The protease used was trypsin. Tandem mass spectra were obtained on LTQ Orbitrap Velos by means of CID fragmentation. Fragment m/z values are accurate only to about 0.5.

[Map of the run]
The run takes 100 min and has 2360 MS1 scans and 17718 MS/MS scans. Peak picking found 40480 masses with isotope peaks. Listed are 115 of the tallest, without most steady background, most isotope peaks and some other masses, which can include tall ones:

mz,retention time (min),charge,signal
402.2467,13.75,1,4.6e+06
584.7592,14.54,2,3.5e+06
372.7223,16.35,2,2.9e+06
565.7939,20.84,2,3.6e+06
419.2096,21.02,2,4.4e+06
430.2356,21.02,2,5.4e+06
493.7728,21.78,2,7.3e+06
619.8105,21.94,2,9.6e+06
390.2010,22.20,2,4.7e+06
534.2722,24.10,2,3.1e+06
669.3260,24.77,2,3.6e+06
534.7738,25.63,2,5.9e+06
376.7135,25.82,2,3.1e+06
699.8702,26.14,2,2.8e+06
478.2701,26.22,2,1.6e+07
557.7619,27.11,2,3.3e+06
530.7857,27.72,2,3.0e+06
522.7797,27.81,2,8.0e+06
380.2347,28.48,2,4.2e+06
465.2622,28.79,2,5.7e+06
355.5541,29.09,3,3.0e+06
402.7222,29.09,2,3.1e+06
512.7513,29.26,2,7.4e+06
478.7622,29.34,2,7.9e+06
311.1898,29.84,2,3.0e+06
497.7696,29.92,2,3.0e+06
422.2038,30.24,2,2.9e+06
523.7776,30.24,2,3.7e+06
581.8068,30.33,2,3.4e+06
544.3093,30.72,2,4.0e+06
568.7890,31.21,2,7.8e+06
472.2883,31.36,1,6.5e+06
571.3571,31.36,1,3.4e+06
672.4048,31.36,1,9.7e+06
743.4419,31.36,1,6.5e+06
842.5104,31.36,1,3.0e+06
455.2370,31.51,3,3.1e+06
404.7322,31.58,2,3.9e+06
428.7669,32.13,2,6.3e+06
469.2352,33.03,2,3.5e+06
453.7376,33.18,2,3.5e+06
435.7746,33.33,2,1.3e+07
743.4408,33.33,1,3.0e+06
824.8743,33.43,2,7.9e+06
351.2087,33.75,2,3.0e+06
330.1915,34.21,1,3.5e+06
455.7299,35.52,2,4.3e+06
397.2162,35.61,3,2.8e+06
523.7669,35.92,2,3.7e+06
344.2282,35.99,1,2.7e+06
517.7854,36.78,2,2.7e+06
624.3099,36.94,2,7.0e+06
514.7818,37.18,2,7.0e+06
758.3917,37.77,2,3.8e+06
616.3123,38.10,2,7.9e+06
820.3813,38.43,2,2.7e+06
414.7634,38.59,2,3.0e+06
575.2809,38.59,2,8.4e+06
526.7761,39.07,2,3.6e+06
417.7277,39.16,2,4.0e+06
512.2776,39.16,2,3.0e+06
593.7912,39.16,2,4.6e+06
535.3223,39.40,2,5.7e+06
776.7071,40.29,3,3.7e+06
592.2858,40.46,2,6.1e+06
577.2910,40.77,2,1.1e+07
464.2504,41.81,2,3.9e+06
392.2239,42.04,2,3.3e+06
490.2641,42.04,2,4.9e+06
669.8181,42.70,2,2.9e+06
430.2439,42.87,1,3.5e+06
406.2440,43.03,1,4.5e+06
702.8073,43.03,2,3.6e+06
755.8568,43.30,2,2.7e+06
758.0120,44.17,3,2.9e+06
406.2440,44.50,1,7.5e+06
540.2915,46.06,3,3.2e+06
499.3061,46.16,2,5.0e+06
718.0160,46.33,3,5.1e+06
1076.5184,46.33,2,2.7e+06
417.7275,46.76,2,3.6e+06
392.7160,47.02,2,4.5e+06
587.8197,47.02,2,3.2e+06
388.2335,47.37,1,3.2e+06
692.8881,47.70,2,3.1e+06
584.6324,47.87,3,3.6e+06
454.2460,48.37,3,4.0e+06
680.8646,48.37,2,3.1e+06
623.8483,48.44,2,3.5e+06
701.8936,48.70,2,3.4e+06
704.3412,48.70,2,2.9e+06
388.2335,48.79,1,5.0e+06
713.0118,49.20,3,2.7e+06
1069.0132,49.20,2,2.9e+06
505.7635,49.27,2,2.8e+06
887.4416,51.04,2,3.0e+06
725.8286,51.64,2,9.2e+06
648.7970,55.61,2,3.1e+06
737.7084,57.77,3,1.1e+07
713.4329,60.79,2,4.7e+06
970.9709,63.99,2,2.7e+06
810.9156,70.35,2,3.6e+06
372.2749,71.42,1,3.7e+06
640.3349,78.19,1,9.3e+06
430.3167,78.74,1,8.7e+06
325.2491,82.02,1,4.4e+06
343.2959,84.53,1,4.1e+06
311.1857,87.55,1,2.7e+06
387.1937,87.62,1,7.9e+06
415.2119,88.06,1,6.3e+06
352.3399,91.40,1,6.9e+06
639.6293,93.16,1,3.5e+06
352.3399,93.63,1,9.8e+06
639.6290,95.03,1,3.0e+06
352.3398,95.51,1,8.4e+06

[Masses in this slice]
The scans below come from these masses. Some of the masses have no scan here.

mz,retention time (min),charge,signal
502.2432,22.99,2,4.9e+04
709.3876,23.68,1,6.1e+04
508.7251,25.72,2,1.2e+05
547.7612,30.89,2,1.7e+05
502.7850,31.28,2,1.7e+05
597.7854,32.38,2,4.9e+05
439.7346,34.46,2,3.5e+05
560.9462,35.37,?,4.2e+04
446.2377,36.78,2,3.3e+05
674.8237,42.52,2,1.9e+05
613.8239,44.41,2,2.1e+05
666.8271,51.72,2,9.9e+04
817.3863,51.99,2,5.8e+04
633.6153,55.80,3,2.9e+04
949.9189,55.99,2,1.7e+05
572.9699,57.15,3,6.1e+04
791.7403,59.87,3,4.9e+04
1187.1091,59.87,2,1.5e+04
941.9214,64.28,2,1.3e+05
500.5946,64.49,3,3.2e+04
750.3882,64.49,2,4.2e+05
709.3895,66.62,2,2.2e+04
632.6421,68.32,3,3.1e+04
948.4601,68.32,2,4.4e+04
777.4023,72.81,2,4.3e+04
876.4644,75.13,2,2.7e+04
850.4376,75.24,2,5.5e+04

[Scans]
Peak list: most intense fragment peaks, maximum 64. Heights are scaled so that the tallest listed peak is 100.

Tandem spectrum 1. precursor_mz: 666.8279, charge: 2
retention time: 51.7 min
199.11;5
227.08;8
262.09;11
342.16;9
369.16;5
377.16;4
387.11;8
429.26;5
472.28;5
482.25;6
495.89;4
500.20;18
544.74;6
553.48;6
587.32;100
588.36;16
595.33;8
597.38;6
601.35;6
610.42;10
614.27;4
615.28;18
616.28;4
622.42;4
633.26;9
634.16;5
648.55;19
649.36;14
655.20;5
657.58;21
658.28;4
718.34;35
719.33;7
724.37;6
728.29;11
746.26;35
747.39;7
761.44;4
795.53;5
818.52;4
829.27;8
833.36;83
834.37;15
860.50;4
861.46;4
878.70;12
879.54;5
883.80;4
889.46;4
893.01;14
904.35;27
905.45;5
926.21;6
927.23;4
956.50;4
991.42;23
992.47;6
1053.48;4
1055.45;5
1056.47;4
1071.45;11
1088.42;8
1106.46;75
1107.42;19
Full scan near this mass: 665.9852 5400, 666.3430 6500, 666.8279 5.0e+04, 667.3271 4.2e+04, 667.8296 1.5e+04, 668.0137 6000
Identified fragments:
| m/z | ion |
|---|---|
| 199.11 | a2 |
| 227.08 | b2 |
| 262.09 | y2 |
| 342.16 | b3 |
| 377.16 | y3 |
| 429.26 | b4 |
| 482.25 | b5-H2O |
| 500.20 | b5 |
| 587.32 | y5 |
| 588.36 | y5 iso1 |
| 597.38 | b6-H2O |
| 610.42 | y11^2+ |
| 615.28 | b6 |
| 616.28 | b6 iso1 |
| 657.58 | precursor-H2O^2+ |
| 718.34 | y6 |
| 719.33 | y6 iso1 |
| 728.29 | b7-H2O |
| 746.26 | b7 |
| 747.39 | b7 iso1 |
| 833.36 | y7 |
| 834.37 | y7 iso1 |
| 904.35 | y8 |
| 905.45 | y8 iso1 |
| 956.50 | b9 |
| 991.42 | y9 |
| 992.47 | y9 iso1 |
| 1053.48 | b10-H2O |
| 1071.45 | b10 |
| 1088.42 | y10-H2O |
| 1106.46 | y10 |
| 1107.42 | y10 iso1 |
Possible peptides:
#1 ILDSADMPLDSR: 99%

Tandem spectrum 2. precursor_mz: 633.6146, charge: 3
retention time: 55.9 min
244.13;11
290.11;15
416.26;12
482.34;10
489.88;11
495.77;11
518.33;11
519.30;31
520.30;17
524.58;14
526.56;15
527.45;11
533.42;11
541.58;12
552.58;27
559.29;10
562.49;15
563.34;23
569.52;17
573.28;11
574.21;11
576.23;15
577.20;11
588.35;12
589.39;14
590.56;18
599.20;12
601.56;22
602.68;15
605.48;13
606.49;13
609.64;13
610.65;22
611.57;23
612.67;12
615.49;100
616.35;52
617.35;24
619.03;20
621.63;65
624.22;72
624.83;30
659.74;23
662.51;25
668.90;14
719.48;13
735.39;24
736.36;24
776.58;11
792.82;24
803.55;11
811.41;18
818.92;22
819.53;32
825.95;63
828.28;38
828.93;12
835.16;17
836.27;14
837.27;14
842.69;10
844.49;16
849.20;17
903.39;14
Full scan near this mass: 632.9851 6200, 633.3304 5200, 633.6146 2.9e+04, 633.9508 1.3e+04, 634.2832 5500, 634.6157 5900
Identified fragments:
| m/z | ion |
|---|---|
| 244.13 | y2 |
| 416.26 | y4 |
| 489.88 | b9^2+ |
| 563.34 | y5 |
| 624.22 | b12-H2O^2+ |
| 668.90 | b13^2+ |
| 735.39 | y7 |
| 792.82 | b15^2+ |
| 819.53 | b16-H2O^2+ |
| 828.28 | b16^2+ |
| 835.16 | y16^2+ |
Possible peptides:
#1 TEGDAM(ox)DLEDATAFTAPK: 90%

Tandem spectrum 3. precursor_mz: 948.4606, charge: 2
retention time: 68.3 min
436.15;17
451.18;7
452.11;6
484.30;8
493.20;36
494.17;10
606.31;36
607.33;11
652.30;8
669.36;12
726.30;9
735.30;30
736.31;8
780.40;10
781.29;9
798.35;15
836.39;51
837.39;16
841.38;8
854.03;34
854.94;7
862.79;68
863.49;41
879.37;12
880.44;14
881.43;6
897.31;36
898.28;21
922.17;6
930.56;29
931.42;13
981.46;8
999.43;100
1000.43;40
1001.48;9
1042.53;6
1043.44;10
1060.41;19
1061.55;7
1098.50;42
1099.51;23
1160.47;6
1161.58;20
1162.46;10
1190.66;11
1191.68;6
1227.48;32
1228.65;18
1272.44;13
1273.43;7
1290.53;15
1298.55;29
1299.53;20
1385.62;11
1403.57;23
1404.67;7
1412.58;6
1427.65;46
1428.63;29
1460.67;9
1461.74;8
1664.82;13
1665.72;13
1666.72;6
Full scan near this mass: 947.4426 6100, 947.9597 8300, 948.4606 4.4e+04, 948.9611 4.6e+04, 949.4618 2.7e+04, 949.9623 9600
Identified fragments:
| m/z | ion |
|---|---|
| 436.15 | y4 |
| 451.18 | b5-H2O |
| 493.20 | y5 |
| 494.17 | y5 iso1 |
| 606.31 | y6 |
| 607.33 | y6 iso1 |
| 652.30 | b7-NH3 |
| 669.36 | b7 |
| 735.30 | y7 |
| 736.31 | y7 iso1 |
| 780.40 | b8-H2O |
| 798.35 | b8 |
| 836.39 | y8 |
| 837.39 | y8 iso1 |
| 854.03 | y16-H2O^2+ |
| 862.79 | y16^2+ |
| 879.37 | b9-H2O |
| 897.31 | b9 |
| 898.28 | b9 iso1 |
| 981.46 | y9-H2O |
| 999.43 | y9 |
| 1000.43 | y9 iso1 |
| 1042.53 | b10-H2O |
| 1043.44 | b10-NH3 |
| 1060.41 | b10 |
| 1061.55 | b10 iso1 |
| 1098.50 | y10 |
| 1099.51 | y10 iso1 |
| 1161.58 | b11 |
| 1162.46 | b11 iso1 |
| 1227.48 | y11 |
| 1228.65 | y11 iso1 |
| 1272.44 | b12-H2O |
| 1290.53 | b12 |
| 1298.55 | y12 |
| 1299.53 | y12 iso1 |
| 1385.62 | b13-H2O |
| 1403.57 | b13 |
| 1404.67 | b13 iso1 |
| 1427.65 | y13 |
| 1428.63 | y13 iso1 |
| 1460.67 | b14 |
| 1461.74 | b14 iso1 |
| 1664.82 | b16 |
| 1665.72 | b16 iso1 |
Possible peptides:
#1 GNPTVEAEVYTELGGFGR: 99%

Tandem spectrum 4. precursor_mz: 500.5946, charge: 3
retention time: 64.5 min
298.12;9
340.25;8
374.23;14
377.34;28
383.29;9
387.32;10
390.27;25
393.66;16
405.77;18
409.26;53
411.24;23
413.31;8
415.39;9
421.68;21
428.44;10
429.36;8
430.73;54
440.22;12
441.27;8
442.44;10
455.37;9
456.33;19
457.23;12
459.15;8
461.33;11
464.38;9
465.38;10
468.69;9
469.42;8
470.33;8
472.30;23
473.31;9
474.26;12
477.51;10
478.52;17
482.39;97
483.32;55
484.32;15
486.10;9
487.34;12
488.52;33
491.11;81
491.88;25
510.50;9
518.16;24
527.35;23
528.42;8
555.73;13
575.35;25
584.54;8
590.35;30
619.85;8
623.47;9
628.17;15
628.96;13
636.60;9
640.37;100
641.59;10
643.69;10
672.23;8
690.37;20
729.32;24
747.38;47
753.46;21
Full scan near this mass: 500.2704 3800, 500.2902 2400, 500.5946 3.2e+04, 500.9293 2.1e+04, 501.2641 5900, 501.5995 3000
Identified fragments:
| m/z | ion |
|---|---|
| 340.25 | b3-NH3 |
| 374.23 | y9^2+ |
| 390.27 | y4 |
| 405.77 | b8^2+ |
| 430.73 | y10^2+ |
| 456.33 | b4 |
| 461.33 | y5 |
| 487.34 | y11^2+ |
| 527.35 | b5 |
| 528.42 | b5 iso1 |
| 575.35 | y7 |
| 584.54 | b13^2+ |
| 640.37 | b6 |
| 690.37 | y8 |
| 747.38 | y9 |
| 753.46 | b7 |
Possible peptides:
#1 DQLVAILGDGGAGDAK: 99%

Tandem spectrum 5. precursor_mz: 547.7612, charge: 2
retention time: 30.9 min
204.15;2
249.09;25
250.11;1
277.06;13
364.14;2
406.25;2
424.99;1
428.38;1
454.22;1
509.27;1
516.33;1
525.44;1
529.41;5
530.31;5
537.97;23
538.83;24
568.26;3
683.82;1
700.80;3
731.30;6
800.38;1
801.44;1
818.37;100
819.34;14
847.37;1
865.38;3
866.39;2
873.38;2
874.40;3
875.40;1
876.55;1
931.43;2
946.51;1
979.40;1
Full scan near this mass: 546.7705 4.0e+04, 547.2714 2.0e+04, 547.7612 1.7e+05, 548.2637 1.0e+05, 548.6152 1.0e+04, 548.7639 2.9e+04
Identified fragments:
| m/z | ion |
|---|---|
| 204.15 | y2 |
| 249.09 | a2 |
| 277.06 | b2 |
| 364.14 | b3 |
| 538.83 | precursor-H2O^2+ |
| 568.26 | y5 |
| 731.30 | y6 |
| 818.37 | y7 |
| 819.34 | y7 iso1 |
| 874.40 | b7-NH3 |
| 875.40 | b7-NH3 iso1 |
Possible peptides:
#1 YISYNSYGK: 98%

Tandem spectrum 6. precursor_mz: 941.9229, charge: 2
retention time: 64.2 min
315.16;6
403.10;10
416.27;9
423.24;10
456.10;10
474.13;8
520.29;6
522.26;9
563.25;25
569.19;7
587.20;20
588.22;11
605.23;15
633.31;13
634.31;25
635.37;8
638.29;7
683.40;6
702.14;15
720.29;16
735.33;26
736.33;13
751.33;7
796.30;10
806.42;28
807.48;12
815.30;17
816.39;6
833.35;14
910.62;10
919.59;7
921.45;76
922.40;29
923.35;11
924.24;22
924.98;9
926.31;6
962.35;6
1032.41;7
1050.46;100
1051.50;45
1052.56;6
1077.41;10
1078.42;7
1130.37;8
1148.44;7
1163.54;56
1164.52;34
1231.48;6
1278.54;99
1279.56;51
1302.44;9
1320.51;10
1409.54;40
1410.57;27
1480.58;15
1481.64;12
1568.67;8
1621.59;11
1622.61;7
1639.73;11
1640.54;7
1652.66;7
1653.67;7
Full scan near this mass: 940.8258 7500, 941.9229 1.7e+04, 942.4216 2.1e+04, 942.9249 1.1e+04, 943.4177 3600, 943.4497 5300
Compared with scan 2, this peptide measures about 15.99 Da lighter. Recurring here: scan 2's y4, y5 and y7.
Identified fragments:
| m/z | ion |
|---|---|
| 315.16 | y3 |
| 403.10 | b4 |
| 416.27 | y4 |
| 456.10 | b5-H2O |
| 474.13 | b5 |
| 563.25 | y5 |
| 587.20 | b6-H2O |
| 605.23 | b6 |
| 634.31 | y6 |
| 635.37 | y6 iso1 |
| 702.14 | b7-H2O |
| 720.29 | b7 |
| 735.33 | y7 |
| 736.33 | y7 iso1 |
| 806.42 | y8 |
| 807.48 | y8 iso1 |
| 815.30 | b8-H2O |
| 816.39 | b8-H2O iso1 |
| 833.35 | b8 |
| 921.45 | y9 |
| 922.40 | y9 iso1 |
| 962.35 | b9 |
| 1032.41 | y10-H2O |
| 1050.46 | y10 |
| 1051.50 | y10 iso1 |
| 1077.41 | b10 |
| 1078.42 | b10 iso1 |
| 1130.37 | b11-H2O |
| 1148.44 | b11 |
| 1163.54 | y11 |
| 1164.52 | y11 iso1 |
| 1231.48 | b12-H2O |
| 1278.54 | y12 |
| 1279.56 | y12 iso1 |
| 1302.44 | b13-H2O |
| 1320.51 | b13 |
| 1409.54 | y13 |
| 1410.57 | y13 iso1 |
| 1480.58 | y14 |
| 1481.64 | y14 iso1 |
| 1568.67 | b15 |
| 1621.59 | b16-H2O |
| 1639.73 | b16 |
| 1640.54 | b16 iso1 |
| 1652.66 | y16 |
| 1653.67 | y16 iso1 |
Possible peptides:
#1 TEGDAMDLEDATAFTAPK: 99%

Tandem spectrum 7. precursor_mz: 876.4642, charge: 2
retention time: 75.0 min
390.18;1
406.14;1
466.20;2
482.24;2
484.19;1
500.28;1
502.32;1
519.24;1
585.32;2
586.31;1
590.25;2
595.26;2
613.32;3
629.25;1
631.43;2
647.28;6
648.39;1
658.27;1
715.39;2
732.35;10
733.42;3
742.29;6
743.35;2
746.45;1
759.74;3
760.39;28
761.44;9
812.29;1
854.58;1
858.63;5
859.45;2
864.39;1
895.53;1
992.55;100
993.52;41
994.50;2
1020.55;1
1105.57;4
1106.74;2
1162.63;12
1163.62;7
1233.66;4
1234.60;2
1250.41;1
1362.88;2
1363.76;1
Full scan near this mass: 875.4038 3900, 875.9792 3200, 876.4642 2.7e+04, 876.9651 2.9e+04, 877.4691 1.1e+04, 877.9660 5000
Identified fragments:
| m/z | ion |
|---|---|
| 502.32 | y4 |
| 590.25 | b5 |
| 613.32 | y5-H2O |
| 647.28 | b6 |
| 648.39 | b6 iso1 |
| 715.39 | y6-NH3 |
| 732.35 | y6 |
| 733.42 | y6 iso1 |
| 742.29 | b7-H2O |
| 760.39 | b7 |
| 761.44 | b7 iso1 |
| 992.55 | y8 |
| 993.52 | y8 iso1 |
| 1105.57 | y9 |
| 1106.74 | y9 iso1 |
| 1162.63 | y10 |
| 1163.62 | y10 iso1 |
| 1233.66 | y11 |
| 1234.60 | y11 iso1 |
Possible peptides:
#1 LFEEAGIPYTELITR: 99%

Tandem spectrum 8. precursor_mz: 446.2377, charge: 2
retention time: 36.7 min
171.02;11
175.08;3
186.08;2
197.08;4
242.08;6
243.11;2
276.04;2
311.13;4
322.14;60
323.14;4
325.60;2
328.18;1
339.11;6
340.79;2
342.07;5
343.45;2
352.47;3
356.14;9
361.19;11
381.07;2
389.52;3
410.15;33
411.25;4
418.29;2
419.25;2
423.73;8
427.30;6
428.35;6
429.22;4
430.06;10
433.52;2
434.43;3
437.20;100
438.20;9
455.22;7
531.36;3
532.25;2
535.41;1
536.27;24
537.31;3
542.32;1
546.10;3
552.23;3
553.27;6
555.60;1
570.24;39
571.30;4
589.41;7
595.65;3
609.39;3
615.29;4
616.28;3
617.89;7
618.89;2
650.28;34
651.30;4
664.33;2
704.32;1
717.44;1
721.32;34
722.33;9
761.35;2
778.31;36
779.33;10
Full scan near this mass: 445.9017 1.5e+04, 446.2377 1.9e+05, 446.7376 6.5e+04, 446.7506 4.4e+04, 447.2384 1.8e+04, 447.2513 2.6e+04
Identified fragments:
| m/z | ion |
|---|---|
| 171.02 | b2 |
| 175.08 | y1 |
| 242.08 | b3 |
| 322.14 | y2 |
| 339.11 | b4-NH3 |
| 356.14 | b4 |
| 361.19 | y6^2+ |
| 455.22 | b5 |
| 536.27 | y4 |
| 537.31 | y4 iso1 |
| 552.23 | b6-H2O |
| 553.27 | b6-NH3 |
| 570.24 | b6 |
| 571.30 | b6 iso1 |
| 650.28 | y5 |
| 651.30 | y5 iso1 |
| 721.32 | y6 |
| 722.33 | y6 iso1 |
| 778.31 | y7 |
| 779.33 | y7 iso1 |
Possible peptides:
#1 LGANVDFR: 99%

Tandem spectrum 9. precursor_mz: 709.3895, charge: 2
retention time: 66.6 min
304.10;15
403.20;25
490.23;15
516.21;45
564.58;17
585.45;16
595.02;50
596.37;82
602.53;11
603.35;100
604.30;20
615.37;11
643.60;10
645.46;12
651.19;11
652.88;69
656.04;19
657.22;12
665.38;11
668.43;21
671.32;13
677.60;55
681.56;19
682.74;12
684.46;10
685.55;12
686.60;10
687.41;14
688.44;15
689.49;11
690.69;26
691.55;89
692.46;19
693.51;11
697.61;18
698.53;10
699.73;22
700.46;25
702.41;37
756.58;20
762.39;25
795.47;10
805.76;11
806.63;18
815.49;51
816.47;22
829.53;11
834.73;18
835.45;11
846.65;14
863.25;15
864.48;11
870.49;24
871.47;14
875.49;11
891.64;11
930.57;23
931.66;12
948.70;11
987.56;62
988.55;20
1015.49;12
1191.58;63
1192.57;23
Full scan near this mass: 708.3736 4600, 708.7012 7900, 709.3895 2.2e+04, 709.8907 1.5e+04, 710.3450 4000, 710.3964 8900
Identified fragments: -
Possible peptides: none found

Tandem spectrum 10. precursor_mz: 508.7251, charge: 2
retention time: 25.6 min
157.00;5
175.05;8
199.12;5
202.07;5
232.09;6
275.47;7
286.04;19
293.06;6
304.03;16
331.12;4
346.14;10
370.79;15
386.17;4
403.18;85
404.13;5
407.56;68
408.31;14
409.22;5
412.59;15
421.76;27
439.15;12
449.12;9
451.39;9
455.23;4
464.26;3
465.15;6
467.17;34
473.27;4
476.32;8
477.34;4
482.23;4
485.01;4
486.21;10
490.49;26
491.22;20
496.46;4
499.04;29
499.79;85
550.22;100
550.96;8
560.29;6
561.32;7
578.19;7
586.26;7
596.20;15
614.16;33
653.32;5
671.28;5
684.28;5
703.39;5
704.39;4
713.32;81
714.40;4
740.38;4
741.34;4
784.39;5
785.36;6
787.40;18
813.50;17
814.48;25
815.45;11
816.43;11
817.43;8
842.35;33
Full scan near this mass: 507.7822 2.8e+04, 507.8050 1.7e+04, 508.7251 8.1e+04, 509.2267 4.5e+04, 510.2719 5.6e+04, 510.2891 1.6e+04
Identified fragments:
| m/z | ion |
|---|---|
| 202.07 | y4^2+ |
| 232.09 | y2 |
| 286.04 | b3-H2O |
| 304.03 | b3 |
| 346.14 | y3 |
| 386.17 | y4-NH3 |
| 403.18 | y4 |
| 404.13 | y4 iso1 |
| 421.76 | y7^2+ |
| 439.15 | a4 |
| 449.12 | b4-H2O |
| 465.15 | y8^2+ |
| 467.17 | b4 |
| 499.79 | precursor-H2O^2+ |
| 550.22 | y5 |
| 586.26 | a5 |
| 596.20 | b5-H2O |
| 614.16 | b5 |
| 653.32 | b6-H2O |
| 671.28 | b6 |
| 713.32 | y6 |
| 714.40 | y6 iso1 |
| 785.36 | b7 |
| 842.35 | y7 |
Possible peptides:
#1 SSEYFGNGR: 99%

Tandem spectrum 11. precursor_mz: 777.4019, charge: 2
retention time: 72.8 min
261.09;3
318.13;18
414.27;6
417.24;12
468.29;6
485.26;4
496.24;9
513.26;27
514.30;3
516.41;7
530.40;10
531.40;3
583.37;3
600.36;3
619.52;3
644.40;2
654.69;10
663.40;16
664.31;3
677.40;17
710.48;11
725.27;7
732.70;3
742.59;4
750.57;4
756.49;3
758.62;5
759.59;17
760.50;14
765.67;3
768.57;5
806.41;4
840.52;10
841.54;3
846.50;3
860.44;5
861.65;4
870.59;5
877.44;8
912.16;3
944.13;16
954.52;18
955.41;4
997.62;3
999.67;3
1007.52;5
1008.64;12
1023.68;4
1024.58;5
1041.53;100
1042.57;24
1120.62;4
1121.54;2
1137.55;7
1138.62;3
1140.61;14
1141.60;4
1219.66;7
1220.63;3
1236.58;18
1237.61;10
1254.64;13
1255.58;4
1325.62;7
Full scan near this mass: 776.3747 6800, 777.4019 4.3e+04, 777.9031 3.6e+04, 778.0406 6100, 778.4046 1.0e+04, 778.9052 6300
Identified fragments:
| m/z | ion |
|---|---|
| 261.09 | y3 |
| 318.13 | y4 |
| 414.27 | b4 |
| 417.24 | y5 |
| 485.26 | a5 |
| 496.24 | b5-NH3 |
| 513.26 | b5 |
| 514.30 | b5 iso1 |
| 530.40 | y6 |
| 531.40 | y6 iso1 |
| 583.37 | b6-NH3 |
| 600.36 | b6 |
| 663.40 | y13^2+ |
| 677.40 | y7 |
| 768.57 | precursor-H2O^2+ |
| 840.52 | y8 |
| 841.54 | y8 iso1 |
| 860.44 | b8-NH3 |
| 877.44 | b8 |
| 954.52 | y9 |
| 955.41 | y9 iso1 |
| 1007.52 | b9-NH3 |
| 1041.53 | y10 |
| 1042.57 | y10 iso1 |
| 1120.62 | b10-NH3 |
| 1121.54 | b10-NH3 iso1 |
| 1137.55 | b10 |
| 1138.62 | b10 iso1 |
| 1140.61 | y11 |
| 1141.60 | y11 iso1 |
| 1219.66 | b11-NH3 |
| 1220.63 | b11-NH3 iso1 |
| 1236.58 | b11 |
| 1254.64 | y12 |
| 1255.58 | y12 iso1 |
| 1325.62 | y13 |
Possible peptides:
#1 DIANVSNYFLVGGGK: 99%

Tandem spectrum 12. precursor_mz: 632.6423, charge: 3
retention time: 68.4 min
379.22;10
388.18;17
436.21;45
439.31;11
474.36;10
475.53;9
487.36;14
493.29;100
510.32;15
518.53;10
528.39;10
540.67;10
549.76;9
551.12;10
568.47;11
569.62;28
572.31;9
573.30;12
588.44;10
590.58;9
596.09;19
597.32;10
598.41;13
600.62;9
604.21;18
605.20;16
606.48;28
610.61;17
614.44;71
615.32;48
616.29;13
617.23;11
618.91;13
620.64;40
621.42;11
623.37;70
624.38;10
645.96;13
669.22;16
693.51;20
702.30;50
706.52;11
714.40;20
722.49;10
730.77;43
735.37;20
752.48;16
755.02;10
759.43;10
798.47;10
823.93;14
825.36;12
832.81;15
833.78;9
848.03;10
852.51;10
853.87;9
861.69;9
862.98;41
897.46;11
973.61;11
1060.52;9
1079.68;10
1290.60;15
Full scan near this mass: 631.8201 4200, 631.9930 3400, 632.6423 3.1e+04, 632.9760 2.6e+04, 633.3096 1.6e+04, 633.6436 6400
Same neutral mass as scan 3, in a different charge state and at about the same time. Shared peaks include that scan's b9, b10, b12, y4, y5, y6, y7 and y16^2+.
Identified fragments:
| m/z | ion |
|---|---|
| 379.22 | y3 |
| 436.21 | y4 |
| 493.29 | y5 |
| 549.76 | y10^2+ |
| 572.31 | b11-H2O^2+ |
| 598.41 | b6 |
| 606.48 | y6 |
| 614.44 | y11^2+ |
| 645.96 | b12^2+ |
| 693.51 | b13-H2O^2+ |
| 702.30 | b13^2+ |
| 714.40 | y13^2+ |
| 730.77 | b14^2+ |
| 735.37 | y7 |
| 759.43 | b15^2+ |
| 798.47 | b8 |
| 823.93 | b16-H2O^2+ |
| 832.81 | b16^2+ |
| 852.51 | b17-H2O^2+ |
| 861.69 | b17^2+ |
| 862.98 | y16^2+ |
| 897.46 | b9 |
| 1060.52 | b10 |
| 1290.60 | b12 |
Possible peptides:
#1 GNPTVEAEVYTELGGFGR: 99%

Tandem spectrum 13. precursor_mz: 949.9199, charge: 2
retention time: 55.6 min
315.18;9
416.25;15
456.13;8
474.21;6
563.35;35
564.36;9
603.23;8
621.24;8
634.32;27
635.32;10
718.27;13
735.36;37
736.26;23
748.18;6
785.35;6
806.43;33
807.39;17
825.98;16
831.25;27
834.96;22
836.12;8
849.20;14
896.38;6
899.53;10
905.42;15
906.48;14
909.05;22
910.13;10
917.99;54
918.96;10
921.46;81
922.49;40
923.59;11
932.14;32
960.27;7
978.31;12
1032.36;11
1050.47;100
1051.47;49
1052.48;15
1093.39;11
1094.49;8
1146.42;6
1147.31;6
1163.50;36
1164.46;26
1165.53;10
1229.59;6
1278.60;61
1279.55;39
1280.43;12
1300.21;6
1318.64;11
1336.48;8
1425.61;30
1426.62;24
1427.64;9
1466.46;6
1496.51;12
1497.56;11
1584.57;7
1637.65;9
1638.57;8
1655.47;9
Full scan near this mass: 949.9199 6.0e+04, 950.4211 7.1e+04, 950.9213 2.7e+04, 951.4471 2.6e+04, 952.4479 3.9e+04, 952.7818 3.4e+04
Same neutral mass as scan 2, in a different charge state and at about the same time. Shared peaks include scan 2's y4, y5, y7 and y16^2+.
Identified fragments:
| m/z | ion |
|---|---|
| 315.18 | y3 |
| 416.25 | y4 |
| 456.13 | b5-H2O |
| 474.21 | b5 |
| 563.35 | y5 |
| 564.36 | y5 iso1 |
| 603.23 | b6-H2O |
| 621.24 | b6 |
| 634.32 | y6 |
| 635.32 | y6 iso1 |
| 718.27 | b7-H2O |
| 735.36 | y7 |
| 736.26 | b7 |
| 806.43 | y8 |
| 807.39 | y8 iso1 |
| 825.98 | y16-H2O^2+ |
| 831.25 | b8-H2O |
| 834.96 | y16^2+ |
| 849.20 | b8 |
| 899.53 | y17^2+ |
| 921.46 | y9 |
| 922.49 | y9 iso1 |
| 960.27 | b9-H2O |
| 978.31 | b9 |
| 1050.47 | y10 |
| 1051.47 | y10 iso1 |
| 1093.39 | b10 |
| 1094.49 | b10 iso1 |
| 1146.42 | b11-H2O |
| 1163.50 | y11 |
| 1164.46 | b11 |
| 1165.53 | b11 iso1 |
| 1278.60 | y12 |
| 1279.55 | y12 iso1 |
| 1336.48 | b13 |
| 1425.61 | y13 |
| 1426.62 | y13 iso1 |
| 1466.46 | b14-NH3 |
| 1584.57 | b15 |
| 1637.65 | b16-H2O |
| 1638.57 | b16-H2O iso1 |
Possible peptides:
#1 TEGDAM(ox)DLEDATAFTAPK: 99%

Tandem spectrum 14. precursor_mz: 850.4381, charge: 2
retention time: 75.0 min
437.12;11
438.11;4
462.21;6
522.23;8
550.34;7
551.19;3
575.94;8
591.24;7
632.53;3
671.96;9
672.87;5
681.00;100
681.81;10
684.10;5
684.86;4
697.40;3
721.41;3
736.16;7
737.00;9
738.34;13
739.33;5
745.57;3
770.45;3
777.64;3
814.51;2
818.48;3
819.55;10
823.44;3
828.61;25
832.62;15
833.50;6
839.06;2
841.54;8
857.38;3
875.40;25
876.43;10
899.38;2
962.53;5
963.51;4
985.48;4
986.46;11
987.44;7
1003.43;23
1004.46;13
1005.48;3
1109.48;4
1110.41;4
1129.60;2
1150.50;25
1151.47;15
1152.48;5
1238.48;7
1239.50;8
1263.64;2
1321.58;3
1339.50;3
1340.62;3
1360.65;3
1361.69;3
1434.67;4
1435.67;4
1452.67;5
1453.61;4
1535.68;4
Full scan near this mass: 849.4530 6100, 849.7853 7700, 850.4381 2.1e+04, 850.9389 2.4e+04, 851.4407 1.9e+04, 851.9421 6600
Identified fragments:
| m/z | ion |
|---|---|
| 437.12 | b4 |
| 438.11 | b4 iso1 |
| 462.21 | y4 |
| 522.23 | a5 |
| 550.34 | b5 |
| 551.19 | b5 iso1 |
| 591.24 | y5 |
| 671.96 | y11-H2O^2+ |
| 681.00 | y11^2+ |
| 697.40 | b6 |
| 738.34 | y6 |
| 739.33 | y6 iso1 |
| 841.54 | precursor-H2O^2+ |
| 857.38 | y7-H2O |
| 875.40 | y7 |
| 876.43 | y7 iso1 |
| 962.53 | b8 |
| 963.51 | b8 iso1 |
| 985.48 | y8-H2O |
| 986.46 | y8-NH3 |
| 987.44 | y8-NH3 iso1 |
| 1003.43 | y8 |
| 1004.46 | y8 iso1 |
| 1109.48 | b9 |
| 1150.50 | y9 |
| 1151.47 | y9 iso1 |
| 1238.48 | b10 |
| 1263.64 | y10 |
| 1321.58 | b11-H2O |
| 1339.50 | b11 |
| 1340.62 | b11 iso1 |
| 1360.65 | y11 |
| 1361.69 | y11 iso1 |
| 1434.67 | b12-H2O |
| 1452.67 | b12 |
| 1453.61 | b12 iso1 |
| 1535.68 | b13-H2O |
Possible peptides:
#1 (pyro)-QVEPLFQHFETLTK: 99%

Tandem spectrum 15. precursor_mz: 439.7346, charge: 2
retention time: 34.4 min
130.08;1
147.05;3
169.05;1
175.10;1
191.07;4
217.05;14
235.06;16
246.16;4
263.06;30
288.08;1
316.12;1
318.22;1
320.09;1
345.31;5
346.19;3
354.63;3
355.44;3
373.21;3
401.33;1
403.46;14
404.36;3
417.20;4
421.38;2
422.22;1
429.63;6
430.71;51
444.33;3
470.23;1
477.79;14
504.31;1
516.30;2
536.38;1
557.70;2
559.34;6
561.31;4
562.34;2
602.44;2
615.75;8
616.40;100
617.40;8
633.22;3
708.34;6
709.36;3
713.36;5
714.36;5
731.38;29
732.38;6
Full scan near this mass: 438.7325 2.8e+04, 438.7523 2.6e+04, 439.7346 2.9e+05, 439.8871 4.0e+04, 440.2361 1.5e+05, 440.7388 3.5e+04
Identified fragments:
| m/z | ion |
|---|---|
| 147.05 | y1 |
| 235.06 | a2 |
| 246.16 | y2 |
| 263.06 | b2 |
| 345.31 | y3 |
| 417.20 | b4-H2O |
| 430.71 | precursor-H2O^2+ |
| 444.33 | y4 |
| 559.34 | y5 |
| 616.40 | y6 |
| 617.40 | y6 iso1 |
| 633.22 | b6 |
| 713.36 | y7-H2O |
| 731.38 | y7 |
| 732.38 | b7 |
Possible peptides:
#1 FDGDVVVK: 99%

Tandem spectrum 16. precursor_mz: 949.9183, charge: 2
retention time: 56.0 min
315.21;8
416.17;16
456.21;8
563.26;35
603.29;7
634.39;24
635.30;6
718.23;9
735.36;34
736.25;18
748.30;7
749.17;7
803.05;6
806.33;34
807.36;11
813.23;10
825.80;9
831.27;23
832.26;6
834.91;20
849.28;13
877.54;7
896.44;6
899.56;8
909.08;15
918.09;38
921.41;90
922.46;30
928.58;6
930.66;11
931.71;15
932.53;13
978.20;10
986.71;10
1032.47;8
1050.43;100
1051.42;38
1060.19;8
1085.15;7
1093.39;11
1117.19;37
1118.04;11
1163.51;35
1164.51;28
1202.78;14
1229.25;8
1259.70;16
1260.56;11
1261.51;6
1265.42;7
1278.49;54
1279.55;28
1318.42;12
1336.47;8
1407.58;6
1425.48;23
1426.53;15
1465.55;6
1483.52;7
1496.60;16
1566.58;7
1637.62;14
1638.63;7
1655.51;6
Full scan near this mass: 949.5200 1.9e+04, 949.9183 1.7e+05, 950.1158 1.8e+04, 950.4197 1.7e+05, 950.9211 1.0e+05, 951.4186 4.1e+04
The same neutral mass as scan 2, at another charge and at about the same time. Shared peaks include that scan's y4, y5, y7 and y16^2+.
Identified fragments:
| m/z | ion |
|---|---|
| 315.21 | y3 |
| 416.17 | y4 |
| 456.21 | b5-H2O |
| 563.26 | y5 |
| 603.29 | b6-H2O |
| 634.39 | y6 |
| 635.30 | y6 iso1 |
| 718.23 | b7-H2O or y7-NH3 |
| 735.36 | y7 |
| 806.33 | y8 |
| 807.36 | y8 iso1 |
| 825.80 | y16-H2O^2+ |
| 831.27 | b8-H2O |
| 834.91 | y16^2+ |
| 849.28 | b8 |
| 899.56 | y17^2+ |
| 921.41 | y9 |
| 922.46 | y9 iso1 |
| 978.20 | b9 |
| 1032.47 | y10-H2O |
| 1050.43 | y10 |
| 1051.42 | y10 iso1 |
| 1093.39 | b10 |
| 1163.51 | y11 |
| 1164.51 | y11 iso1 |
| 1265.42 | b12 |
| 1278.49 | y12 |
| 1279.55 | y12 iso1 |
| 1318.42 | b13-H2O |
| 1336.47 | b13 |
| 1407.58 | y13-H2O |
| 1425.48 | y13 |
| 1426.53 | y13 iso1 |
| 1465.55 | b14-H2O |
| 1483.52 | b14 |
| 1496.60 | y14 |
| 1566.58 | b15-H2O |
| 1637.62 | b16-H2O |
| 1638.63 | b16-H2O iso1 |
| 1655.51 | b16 |
Possible peptides:
#1 TEGDAM(ox)DLEDATAFTAPK: 99%

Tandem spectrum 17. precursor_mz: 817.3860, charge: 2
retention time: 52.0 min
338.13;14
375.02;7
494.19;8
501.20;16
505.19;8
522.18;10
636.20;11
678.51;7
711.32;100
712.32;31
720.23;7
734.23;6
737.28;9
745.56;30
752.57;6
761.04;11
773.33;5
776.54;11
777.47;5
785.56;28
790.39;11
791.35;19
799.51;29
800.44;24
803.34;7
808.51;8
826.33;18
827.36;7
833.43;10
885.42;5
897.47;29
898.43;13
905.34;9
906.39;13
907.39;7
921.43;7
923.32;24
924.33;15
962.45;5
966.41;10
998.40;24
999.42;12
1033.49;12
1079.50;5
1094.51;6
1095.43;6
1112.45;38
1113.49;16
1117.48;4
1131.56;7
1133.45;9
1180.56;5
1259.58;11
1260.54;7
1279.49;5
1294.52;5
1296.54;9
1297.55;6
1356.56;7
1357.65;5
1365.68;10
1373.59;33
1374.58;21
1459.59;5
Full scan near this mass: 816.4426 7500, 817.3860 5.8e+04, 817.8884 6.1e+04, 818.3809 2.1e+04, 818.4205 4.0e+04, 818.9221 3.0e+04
Identified fragments:
| m/z | ion |
|---|---|
| 338.13 | y2 |
| 375.02 | b3 |
| 494.19 | a4 |
| 501.20 | y3 |
| 505.19 | b4-NH3 |
| 522.18 | b4 |
| 636.20 | b5 |
| 711.32 | y5 |
| 712.32 | y5 iso1 |
| 720.23 | b6-NH3 |
| 737.28 | b6 |
| 761.04 | y12^2+ |
| 790.39 | b7-H2O |
| 791.35 | b7-NH3 |
| 826.33 | y6 |
| 827.36 | y6 iso1 |
| 897.47 | y7 |
| 898.43 | y7 iso1 |
| 905.34 | b8-H2O |
| 906.39 | b8-NH3 |
| 907.39 | b8-NH3 iso1 |
| 923.32 | b8 |
| 924.33 | b8 iso1 |
| 998.40 | y8 |
| 999.42 | y8 iso1 |
| 1094.51 | y9-H2O |
| 1095.43 | y9-NH3 |
| 1112.45 | y9 |
| 1113.49 | y9 iso1 |
| 1133.45 | b10 |
| 1259.58 | y10 |
| 1260.54 | y10 iso1 |
| 1279.49 | b11-NH3 |
| 1296.54 | b11 |
| 1297.55 | b11 iso1 |
| 1356.56 | y11-NH3 |
| 1357.65 | y11-NH3 iso1 |
| 1373.59 | y11 |
| 1374.58 | y11 iso1 |
| 1459.59 | b12 |
Possible peptides:
#1 IM(ox)NFNTADPLYYR: 99%

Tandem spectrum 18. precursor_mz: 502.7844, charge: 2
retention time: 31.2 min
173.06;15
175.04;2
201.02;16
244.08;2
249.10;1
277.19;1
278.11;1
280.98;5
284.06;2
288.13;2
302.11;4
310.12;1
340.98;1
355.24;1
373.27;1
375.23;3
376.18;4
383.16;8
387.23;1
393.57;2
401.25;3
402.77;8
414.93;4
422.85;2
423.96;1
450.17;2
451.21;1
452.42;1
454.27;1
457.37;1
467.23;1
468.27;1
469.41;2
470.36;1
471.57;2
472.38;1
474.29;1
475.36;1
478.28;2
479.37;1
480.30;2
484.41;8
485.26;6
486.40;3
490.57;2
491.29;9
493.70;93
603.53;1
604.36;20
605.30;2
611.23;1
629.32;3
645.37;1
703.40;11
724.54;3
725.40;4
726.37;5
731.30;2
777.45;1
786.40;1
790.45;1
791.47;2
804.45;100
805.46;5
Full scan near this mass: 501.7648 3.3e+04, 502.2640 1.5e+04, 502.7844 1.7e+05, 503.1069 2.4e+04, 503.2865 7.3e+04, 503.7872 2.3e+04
Identified fragments:
| m/z | ion |
|---|---|
| 173.06 | a2 |
| 201.02 | b2 |
| 284.06 | b3-H2O |
| 376.18 | y4 |
| 383.16 | b4-H2O |
| 401.25 | b4 |
| 402.77 | y8^2+ |
| 491.29 | y5 |
| 493.70 | precursor-H2O^2+ |
| 604.36 | y6 |
| 605.30 | y6 iso1 |
| 629.32 | b6 |
| 703.40 | y7 |
| 804.45 | y8 |
| 805.46 | y8 iso1 |
Possible peptides:
#1 TVTVLDGTAK: 99%

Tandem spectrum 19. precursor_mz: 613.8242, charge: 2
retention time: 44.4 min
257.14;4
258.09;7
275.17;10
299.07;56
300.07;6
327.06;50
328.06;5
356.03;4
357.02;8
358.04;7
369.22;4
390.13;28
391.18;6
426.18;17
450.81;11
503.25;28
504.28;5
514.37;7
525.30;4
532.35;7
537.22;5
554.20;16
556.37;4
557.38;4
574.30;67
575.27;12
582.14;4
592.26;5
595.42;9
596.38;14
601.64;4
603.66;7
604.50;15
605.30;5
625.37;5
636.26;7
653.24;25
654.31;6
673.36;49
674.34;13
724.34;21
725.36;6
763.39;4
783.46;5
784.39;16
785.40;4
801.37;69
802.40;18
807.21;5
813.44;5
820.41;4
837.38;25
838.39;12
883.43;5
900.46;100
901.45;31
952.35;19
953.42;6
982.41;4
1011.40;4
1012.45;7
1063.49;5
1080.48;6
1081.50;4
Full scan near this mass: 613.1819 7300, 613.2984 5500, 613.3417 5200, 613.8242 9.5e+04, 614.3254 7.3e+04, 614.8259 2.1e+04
Identified fragments:
| m/z | ion |
|---|---|
| 257.14 | y2-H2O |
| 258.09 | y2-NH3 |
| 275.17 | y2 |
| 299.07 | a2 |
| 327.06 | b2 |
| 390.13 | y3 |
| 391.18 | y3 iso1 |
| 426.18 | b3 |
| 450.81 | y8^2+ |
| 503.25 | y4 |
| 504.28 | y4 iso1 |
| 532.35 | y9^2+ |
| 537.22 | b4-NH3 |
| 554.20 | b4 |
| 574.30 | y5 |
| 575.27 | y5 iso1 |
| 636.26 | b5-NH3 |
| 653.24 | b5 |
| 654.31 | b5 iso1 |
| 673.36 | y6 |
| 674.34 | y6 iso1 |
| 724.34 | b6 |
| 725.36 | b6 iso1 |
| 783.46 | y7-H2O |
| 784.39 | y7-NH3 |
| 785.40 | y7-NH3 iso1 |
| 801.37 | y7 |
| 802.40 | y7 iso1 |
| 820.41 | b7-NH3 |
| 837.38 | b7 |
| 838.39 | b7 iso1 |
| 883.43 | y8-NH3 |
| 900.46 | y8 |
| 901.45 | y8 iso1 |
| 952.35 | b8 |
| 953.42 | b8 iso1 |
| 1080.48 | b9 |
| 1081.50 | b9 iso1 |
Possible peptides:
#1 YYVQVALDQK: 99%

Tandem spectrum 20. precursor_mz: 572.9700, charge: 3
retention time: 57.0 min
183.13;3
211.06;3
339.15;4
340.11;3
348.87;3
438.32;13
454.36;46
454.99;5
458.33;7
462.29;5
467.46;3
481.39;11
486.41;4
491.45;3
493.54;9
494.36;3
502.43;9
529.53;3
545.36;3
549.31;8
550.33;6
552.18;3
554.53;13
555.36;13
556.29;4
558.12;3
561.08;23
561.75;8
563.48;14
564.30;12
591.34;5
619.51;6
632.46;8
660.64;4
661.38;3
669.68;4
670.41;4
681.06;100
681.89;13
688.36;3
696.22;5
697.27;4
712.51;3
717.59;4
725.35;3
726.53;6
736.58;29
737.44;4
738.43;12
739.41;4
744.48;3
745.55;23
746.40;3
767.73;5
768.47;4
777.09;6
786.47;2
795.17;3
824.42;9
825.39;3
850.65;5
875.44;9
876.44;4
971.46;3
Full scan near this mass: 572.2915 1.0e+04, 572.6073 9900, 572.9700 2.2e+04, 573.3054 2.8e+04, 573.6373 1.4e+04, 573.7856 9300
Against scan 14, this peptide measures about 17.03 Da heavier. The peaks in common include scan 14's y4, y5, y6, y7 and y11^2+.
Identified fragments:
| m/z | ion |
|---|---|
| 339.15 | b3-H2O |
| 438.32 | y7^2+ |
| 454.36 | b4 or y11^3+ |
| 462.29 | y4 |
| 481.39 | b8-H2O^2+ |
| 493.54 | y8-H2O^2+ |
| 502.43 | y8^2+ |
| 549.31 | b5-H2O |
| 591.34 | y5 |
| 632.46 | y10^2+ |
| 681.06 | y11^2+ |
| 736.58 | y12-H2O^2+ |
| 738.43 | y6 |
| 739.41 | y6 iso1 |
| 745.55 | y12^2+ |
| 795.17 | y13^2+ |
| 824.42 | b7-H2O |
| 825.39 | b7-H2O iso1 |
| 875.44 | y7 |
| 876.44 | y7 iso1 |
Possible peptides:
#1 QVEPLFQHFETLTK: 99%

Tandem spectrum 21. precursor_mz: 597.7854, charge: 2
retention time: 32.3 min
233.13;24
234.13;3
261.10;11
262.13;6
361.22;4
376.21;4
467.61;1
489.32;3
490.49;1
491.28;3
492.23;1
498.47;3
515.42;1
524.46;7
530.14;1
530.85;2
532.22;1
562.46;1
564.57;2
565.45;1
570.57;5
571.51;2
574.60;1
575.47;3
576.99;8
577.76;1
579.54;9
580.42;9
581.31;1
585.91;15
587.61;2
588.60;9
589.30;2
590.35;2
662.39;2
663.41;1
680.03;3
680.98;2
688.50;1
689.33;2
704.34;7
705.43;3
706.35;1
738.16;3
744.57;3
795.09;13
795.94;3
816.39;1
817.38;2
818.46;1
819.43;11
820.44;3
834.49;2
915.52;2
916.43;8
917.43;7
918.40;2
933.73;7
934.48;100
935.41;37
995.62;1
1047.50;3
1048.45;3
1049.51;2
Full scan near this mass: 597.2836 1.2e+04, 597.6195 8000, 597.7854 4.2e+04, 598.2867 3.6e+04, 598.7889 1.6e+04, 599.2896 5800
Identified fragments:
| m/z | ion |
|---|---|
| 233.13 | a2 |
| 261.10 | b2 |
| 262.13 | y2 |
| 361.22 | y3 |
| 376.21 | b3 |
| 489.32 | y4 |
| 490.49 | y4 iso1 |
| 491.28 | b4 |
| 524.46 | y9^2+ |
| 588.60 | precursor-H2O^2+ |
| 590.35 | y5 |
| 704.34 | y6 |
| 705.43 | y6 iso1 |
| 817.38 | b7-NH3 |
| 818.46 | b7-NH3 iso1 |
| 819.43 | y7 |
| 820.44 | y7 iso1 |
| 915.52 | b8-H2O |
| 916.43 | b8-NH3 or y8-H2O |
| 934.48 | y8 |
| 935.41 | y8 iso1 |
| 1047.50 | y9 |
| 1048.45 | b9 |
| 1049.51 | b9 iso1 |
Possible peptides:
#1 FIDDNTQVDK: 99%

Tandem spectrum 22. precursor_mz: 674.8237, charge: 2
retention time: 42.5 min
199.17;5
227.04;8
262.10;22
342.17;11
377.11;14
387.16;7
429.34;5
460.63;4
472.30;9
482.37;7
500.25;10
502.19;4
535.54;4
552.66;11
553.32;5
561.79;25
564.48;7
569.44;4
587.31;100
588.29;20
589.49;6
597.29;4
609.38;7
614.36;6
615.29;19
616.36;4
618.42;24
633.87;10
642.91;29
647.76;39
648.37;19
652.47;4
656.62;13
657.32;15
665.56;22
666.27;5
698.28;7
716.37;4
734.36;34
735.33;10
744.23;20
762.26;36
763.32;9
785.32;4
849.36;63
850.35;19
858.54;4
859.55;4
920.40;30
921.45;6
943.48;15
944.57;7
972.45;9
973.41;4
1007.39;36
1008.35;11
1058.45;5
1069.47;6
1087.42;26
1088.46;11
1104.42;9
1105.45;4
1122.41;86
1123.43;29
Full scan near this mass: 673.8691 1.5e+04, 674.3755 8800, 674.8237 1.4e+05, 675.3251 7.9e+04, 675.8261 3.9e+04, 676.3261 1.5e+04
Against scan 1, this peptide measures about 15.99 Da heavier. Recurring here: scan 1's b2, b3, b4, b5, b6, y2, y3 and y5. Shifted by that mass: that scan's b7 to 762.26, b9 to 972.45, b10 to 1087.42, y6 to 734.36, y7 to 849.36.
Identified fragments:
| m/z | ion |
|---|---|
| 199.17 | a2 |
| 227.04 | b2 |
| 262.10 | y2 |
| 342.17 | b3 |
| 377.11 | y3 |
| 429.34 | b4 |
| 460.63 | y8^2+ |
| 472.30 | a5 |
| 500.25 | b5 |
| 552.66 | y10-H2O^2+ |
| 561.79 | y10^2+ |
| 587.31 | y5 |
| 588.29 | y5 iso1 |
| 597.29 | b6-H2O |
| 615.29 | b6 |
| 616.36 | b6 iso1 |
| 618.42 | y11^2+ |
| 716.37 | y6-H2O |
| 734.36 | y6 |
| 735.33 | y6 iso1 |
| 744.23 | b7-H2O |
| 762.26 | b7 |
| 763.32 | b7 iso1 |
| 849.36 | y7 |
| 850.35 | y7 iso1 |
| 920.40 | y8 |
| 921.45 | y8 iso1 |
| 972.45 | b9 |
| 973.41 | b9 iso1 |
| 1007.39 | y9 |
| 1008.35 | y9 iso1 |
| 1069.47 | b10-H2O |
| 1087.42 | b10 |
| 1088.46 | b10 iso1 |
| 1104.42 | y10-H2O |
| 1122.41 | y10 |
| 1123.43 | y10 iso1 |
Possible peptides:
#1 ILDSADM(ox)PLDSR: 99%

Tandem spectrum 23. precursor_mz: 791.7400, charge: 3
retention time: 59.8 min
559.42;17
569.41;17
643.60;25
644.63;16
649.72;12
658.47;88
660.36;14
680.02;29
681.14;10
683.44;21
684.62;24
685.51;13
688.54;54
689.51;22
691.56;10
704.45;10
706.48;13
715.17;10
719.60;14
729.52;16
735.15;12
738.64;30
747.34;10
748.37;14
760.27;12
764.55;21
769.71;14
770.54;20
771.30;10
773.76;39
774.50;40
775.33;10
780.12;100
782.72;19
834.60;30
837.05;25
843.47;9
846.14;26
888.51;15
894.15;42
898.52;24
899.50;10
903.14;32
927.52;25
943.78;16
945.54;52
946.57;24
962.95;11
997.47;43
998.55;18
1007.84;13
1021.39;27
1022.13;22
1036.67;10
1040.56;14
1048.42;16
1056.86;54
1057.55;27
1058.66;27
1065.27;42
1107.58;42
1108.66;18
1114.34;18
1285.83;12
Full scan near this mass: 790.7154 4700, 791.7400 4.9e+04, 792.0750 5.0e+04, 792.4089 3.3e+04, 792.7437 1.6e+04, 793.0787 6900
Identified fragments:
| m/z | ion |
|---|---|
| 559.42 | y5 |
| 569.41 | b5 |
| 658.47 | b12^2+ |
| 660.36 | y12^2+ |
| 683.44 | b6 |
| 688.54 | y6 |
| 689.51 | y6 iso1 |
| 715.17 | b13^2+ |
| 738.64 | y14^2+ |
| 834.60 | b16-H2O^2+ |
| 843.47 | b16^2+ |
| 846.14 | y16^2+ |
| 888.51 | y8 |
| 898.52 | b8 |
| 899.50 | b8 iso1 |
| 903.14 | y17^2+ |
| 927.52 | y9-H2O |
| 945.54 | y9 |
| 946.57 | y9 iso1 |
| 997.47 | b9 |
| 998.55 | b9 iso1 |
| 1056.86 | b20^2+ |
| 1058.66 | y10 |
| 1114.34 | b21^2+ |
Possible peptides:
#1 IIDQVNSQVGNM(ox)LGTVENLANK: 99%

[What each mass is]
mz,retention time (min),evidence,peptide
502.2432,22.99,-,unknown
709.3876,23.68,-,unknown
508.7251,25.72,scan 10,SSEYFGNGR
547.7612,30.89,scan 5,YISYNSYGK
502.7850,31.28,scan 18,TVTVLDGTAK
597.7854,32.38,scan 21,FIDDNTQVDK
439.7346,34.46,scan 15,FDGDVVVK
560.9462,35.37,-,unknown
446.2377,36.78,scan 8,LGANVDFR
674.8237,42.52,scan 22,ILDSADM(ox)PLDSR
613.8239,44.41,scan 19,YYVQVALDQK
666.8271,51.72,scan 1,ILDSADMPLDSR
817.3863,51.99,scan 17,IM(ox)NFNTADPLYYR
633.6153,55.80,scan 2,TEGDAM(ox)DLEDATAFTAPK
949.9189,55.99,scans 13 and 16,TEGDAM(ox)DLEDATAFTAPK
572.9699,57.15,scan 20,QVEPLFQHFETLTK
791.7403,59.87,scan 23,IIDQVNSQVGNM(ox)LGTVENLANK
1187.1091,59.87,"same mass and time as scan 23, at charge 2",IIDQVNSQVGNM(ox)LGTVENLANK
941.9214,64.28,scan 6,TEGDAMDLEDATAFTAPK
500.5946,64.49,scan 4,DQLVAILGDGGAGDAK
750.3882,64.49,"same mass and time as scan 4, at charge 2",DQLVAILGDGGAGDAK
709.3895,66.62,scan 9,unknown
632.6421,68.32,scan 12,GNPTVEAEVYTELGGFGR
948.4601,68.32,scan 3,GNPTVEAEVYTELGGFGR
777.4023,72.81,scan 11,DIANVSNYFLVGGGK
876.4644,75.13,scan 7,LFEEAGIPYTELITR
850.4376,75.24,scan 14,(pyro)-QVEPLFQHFETLTK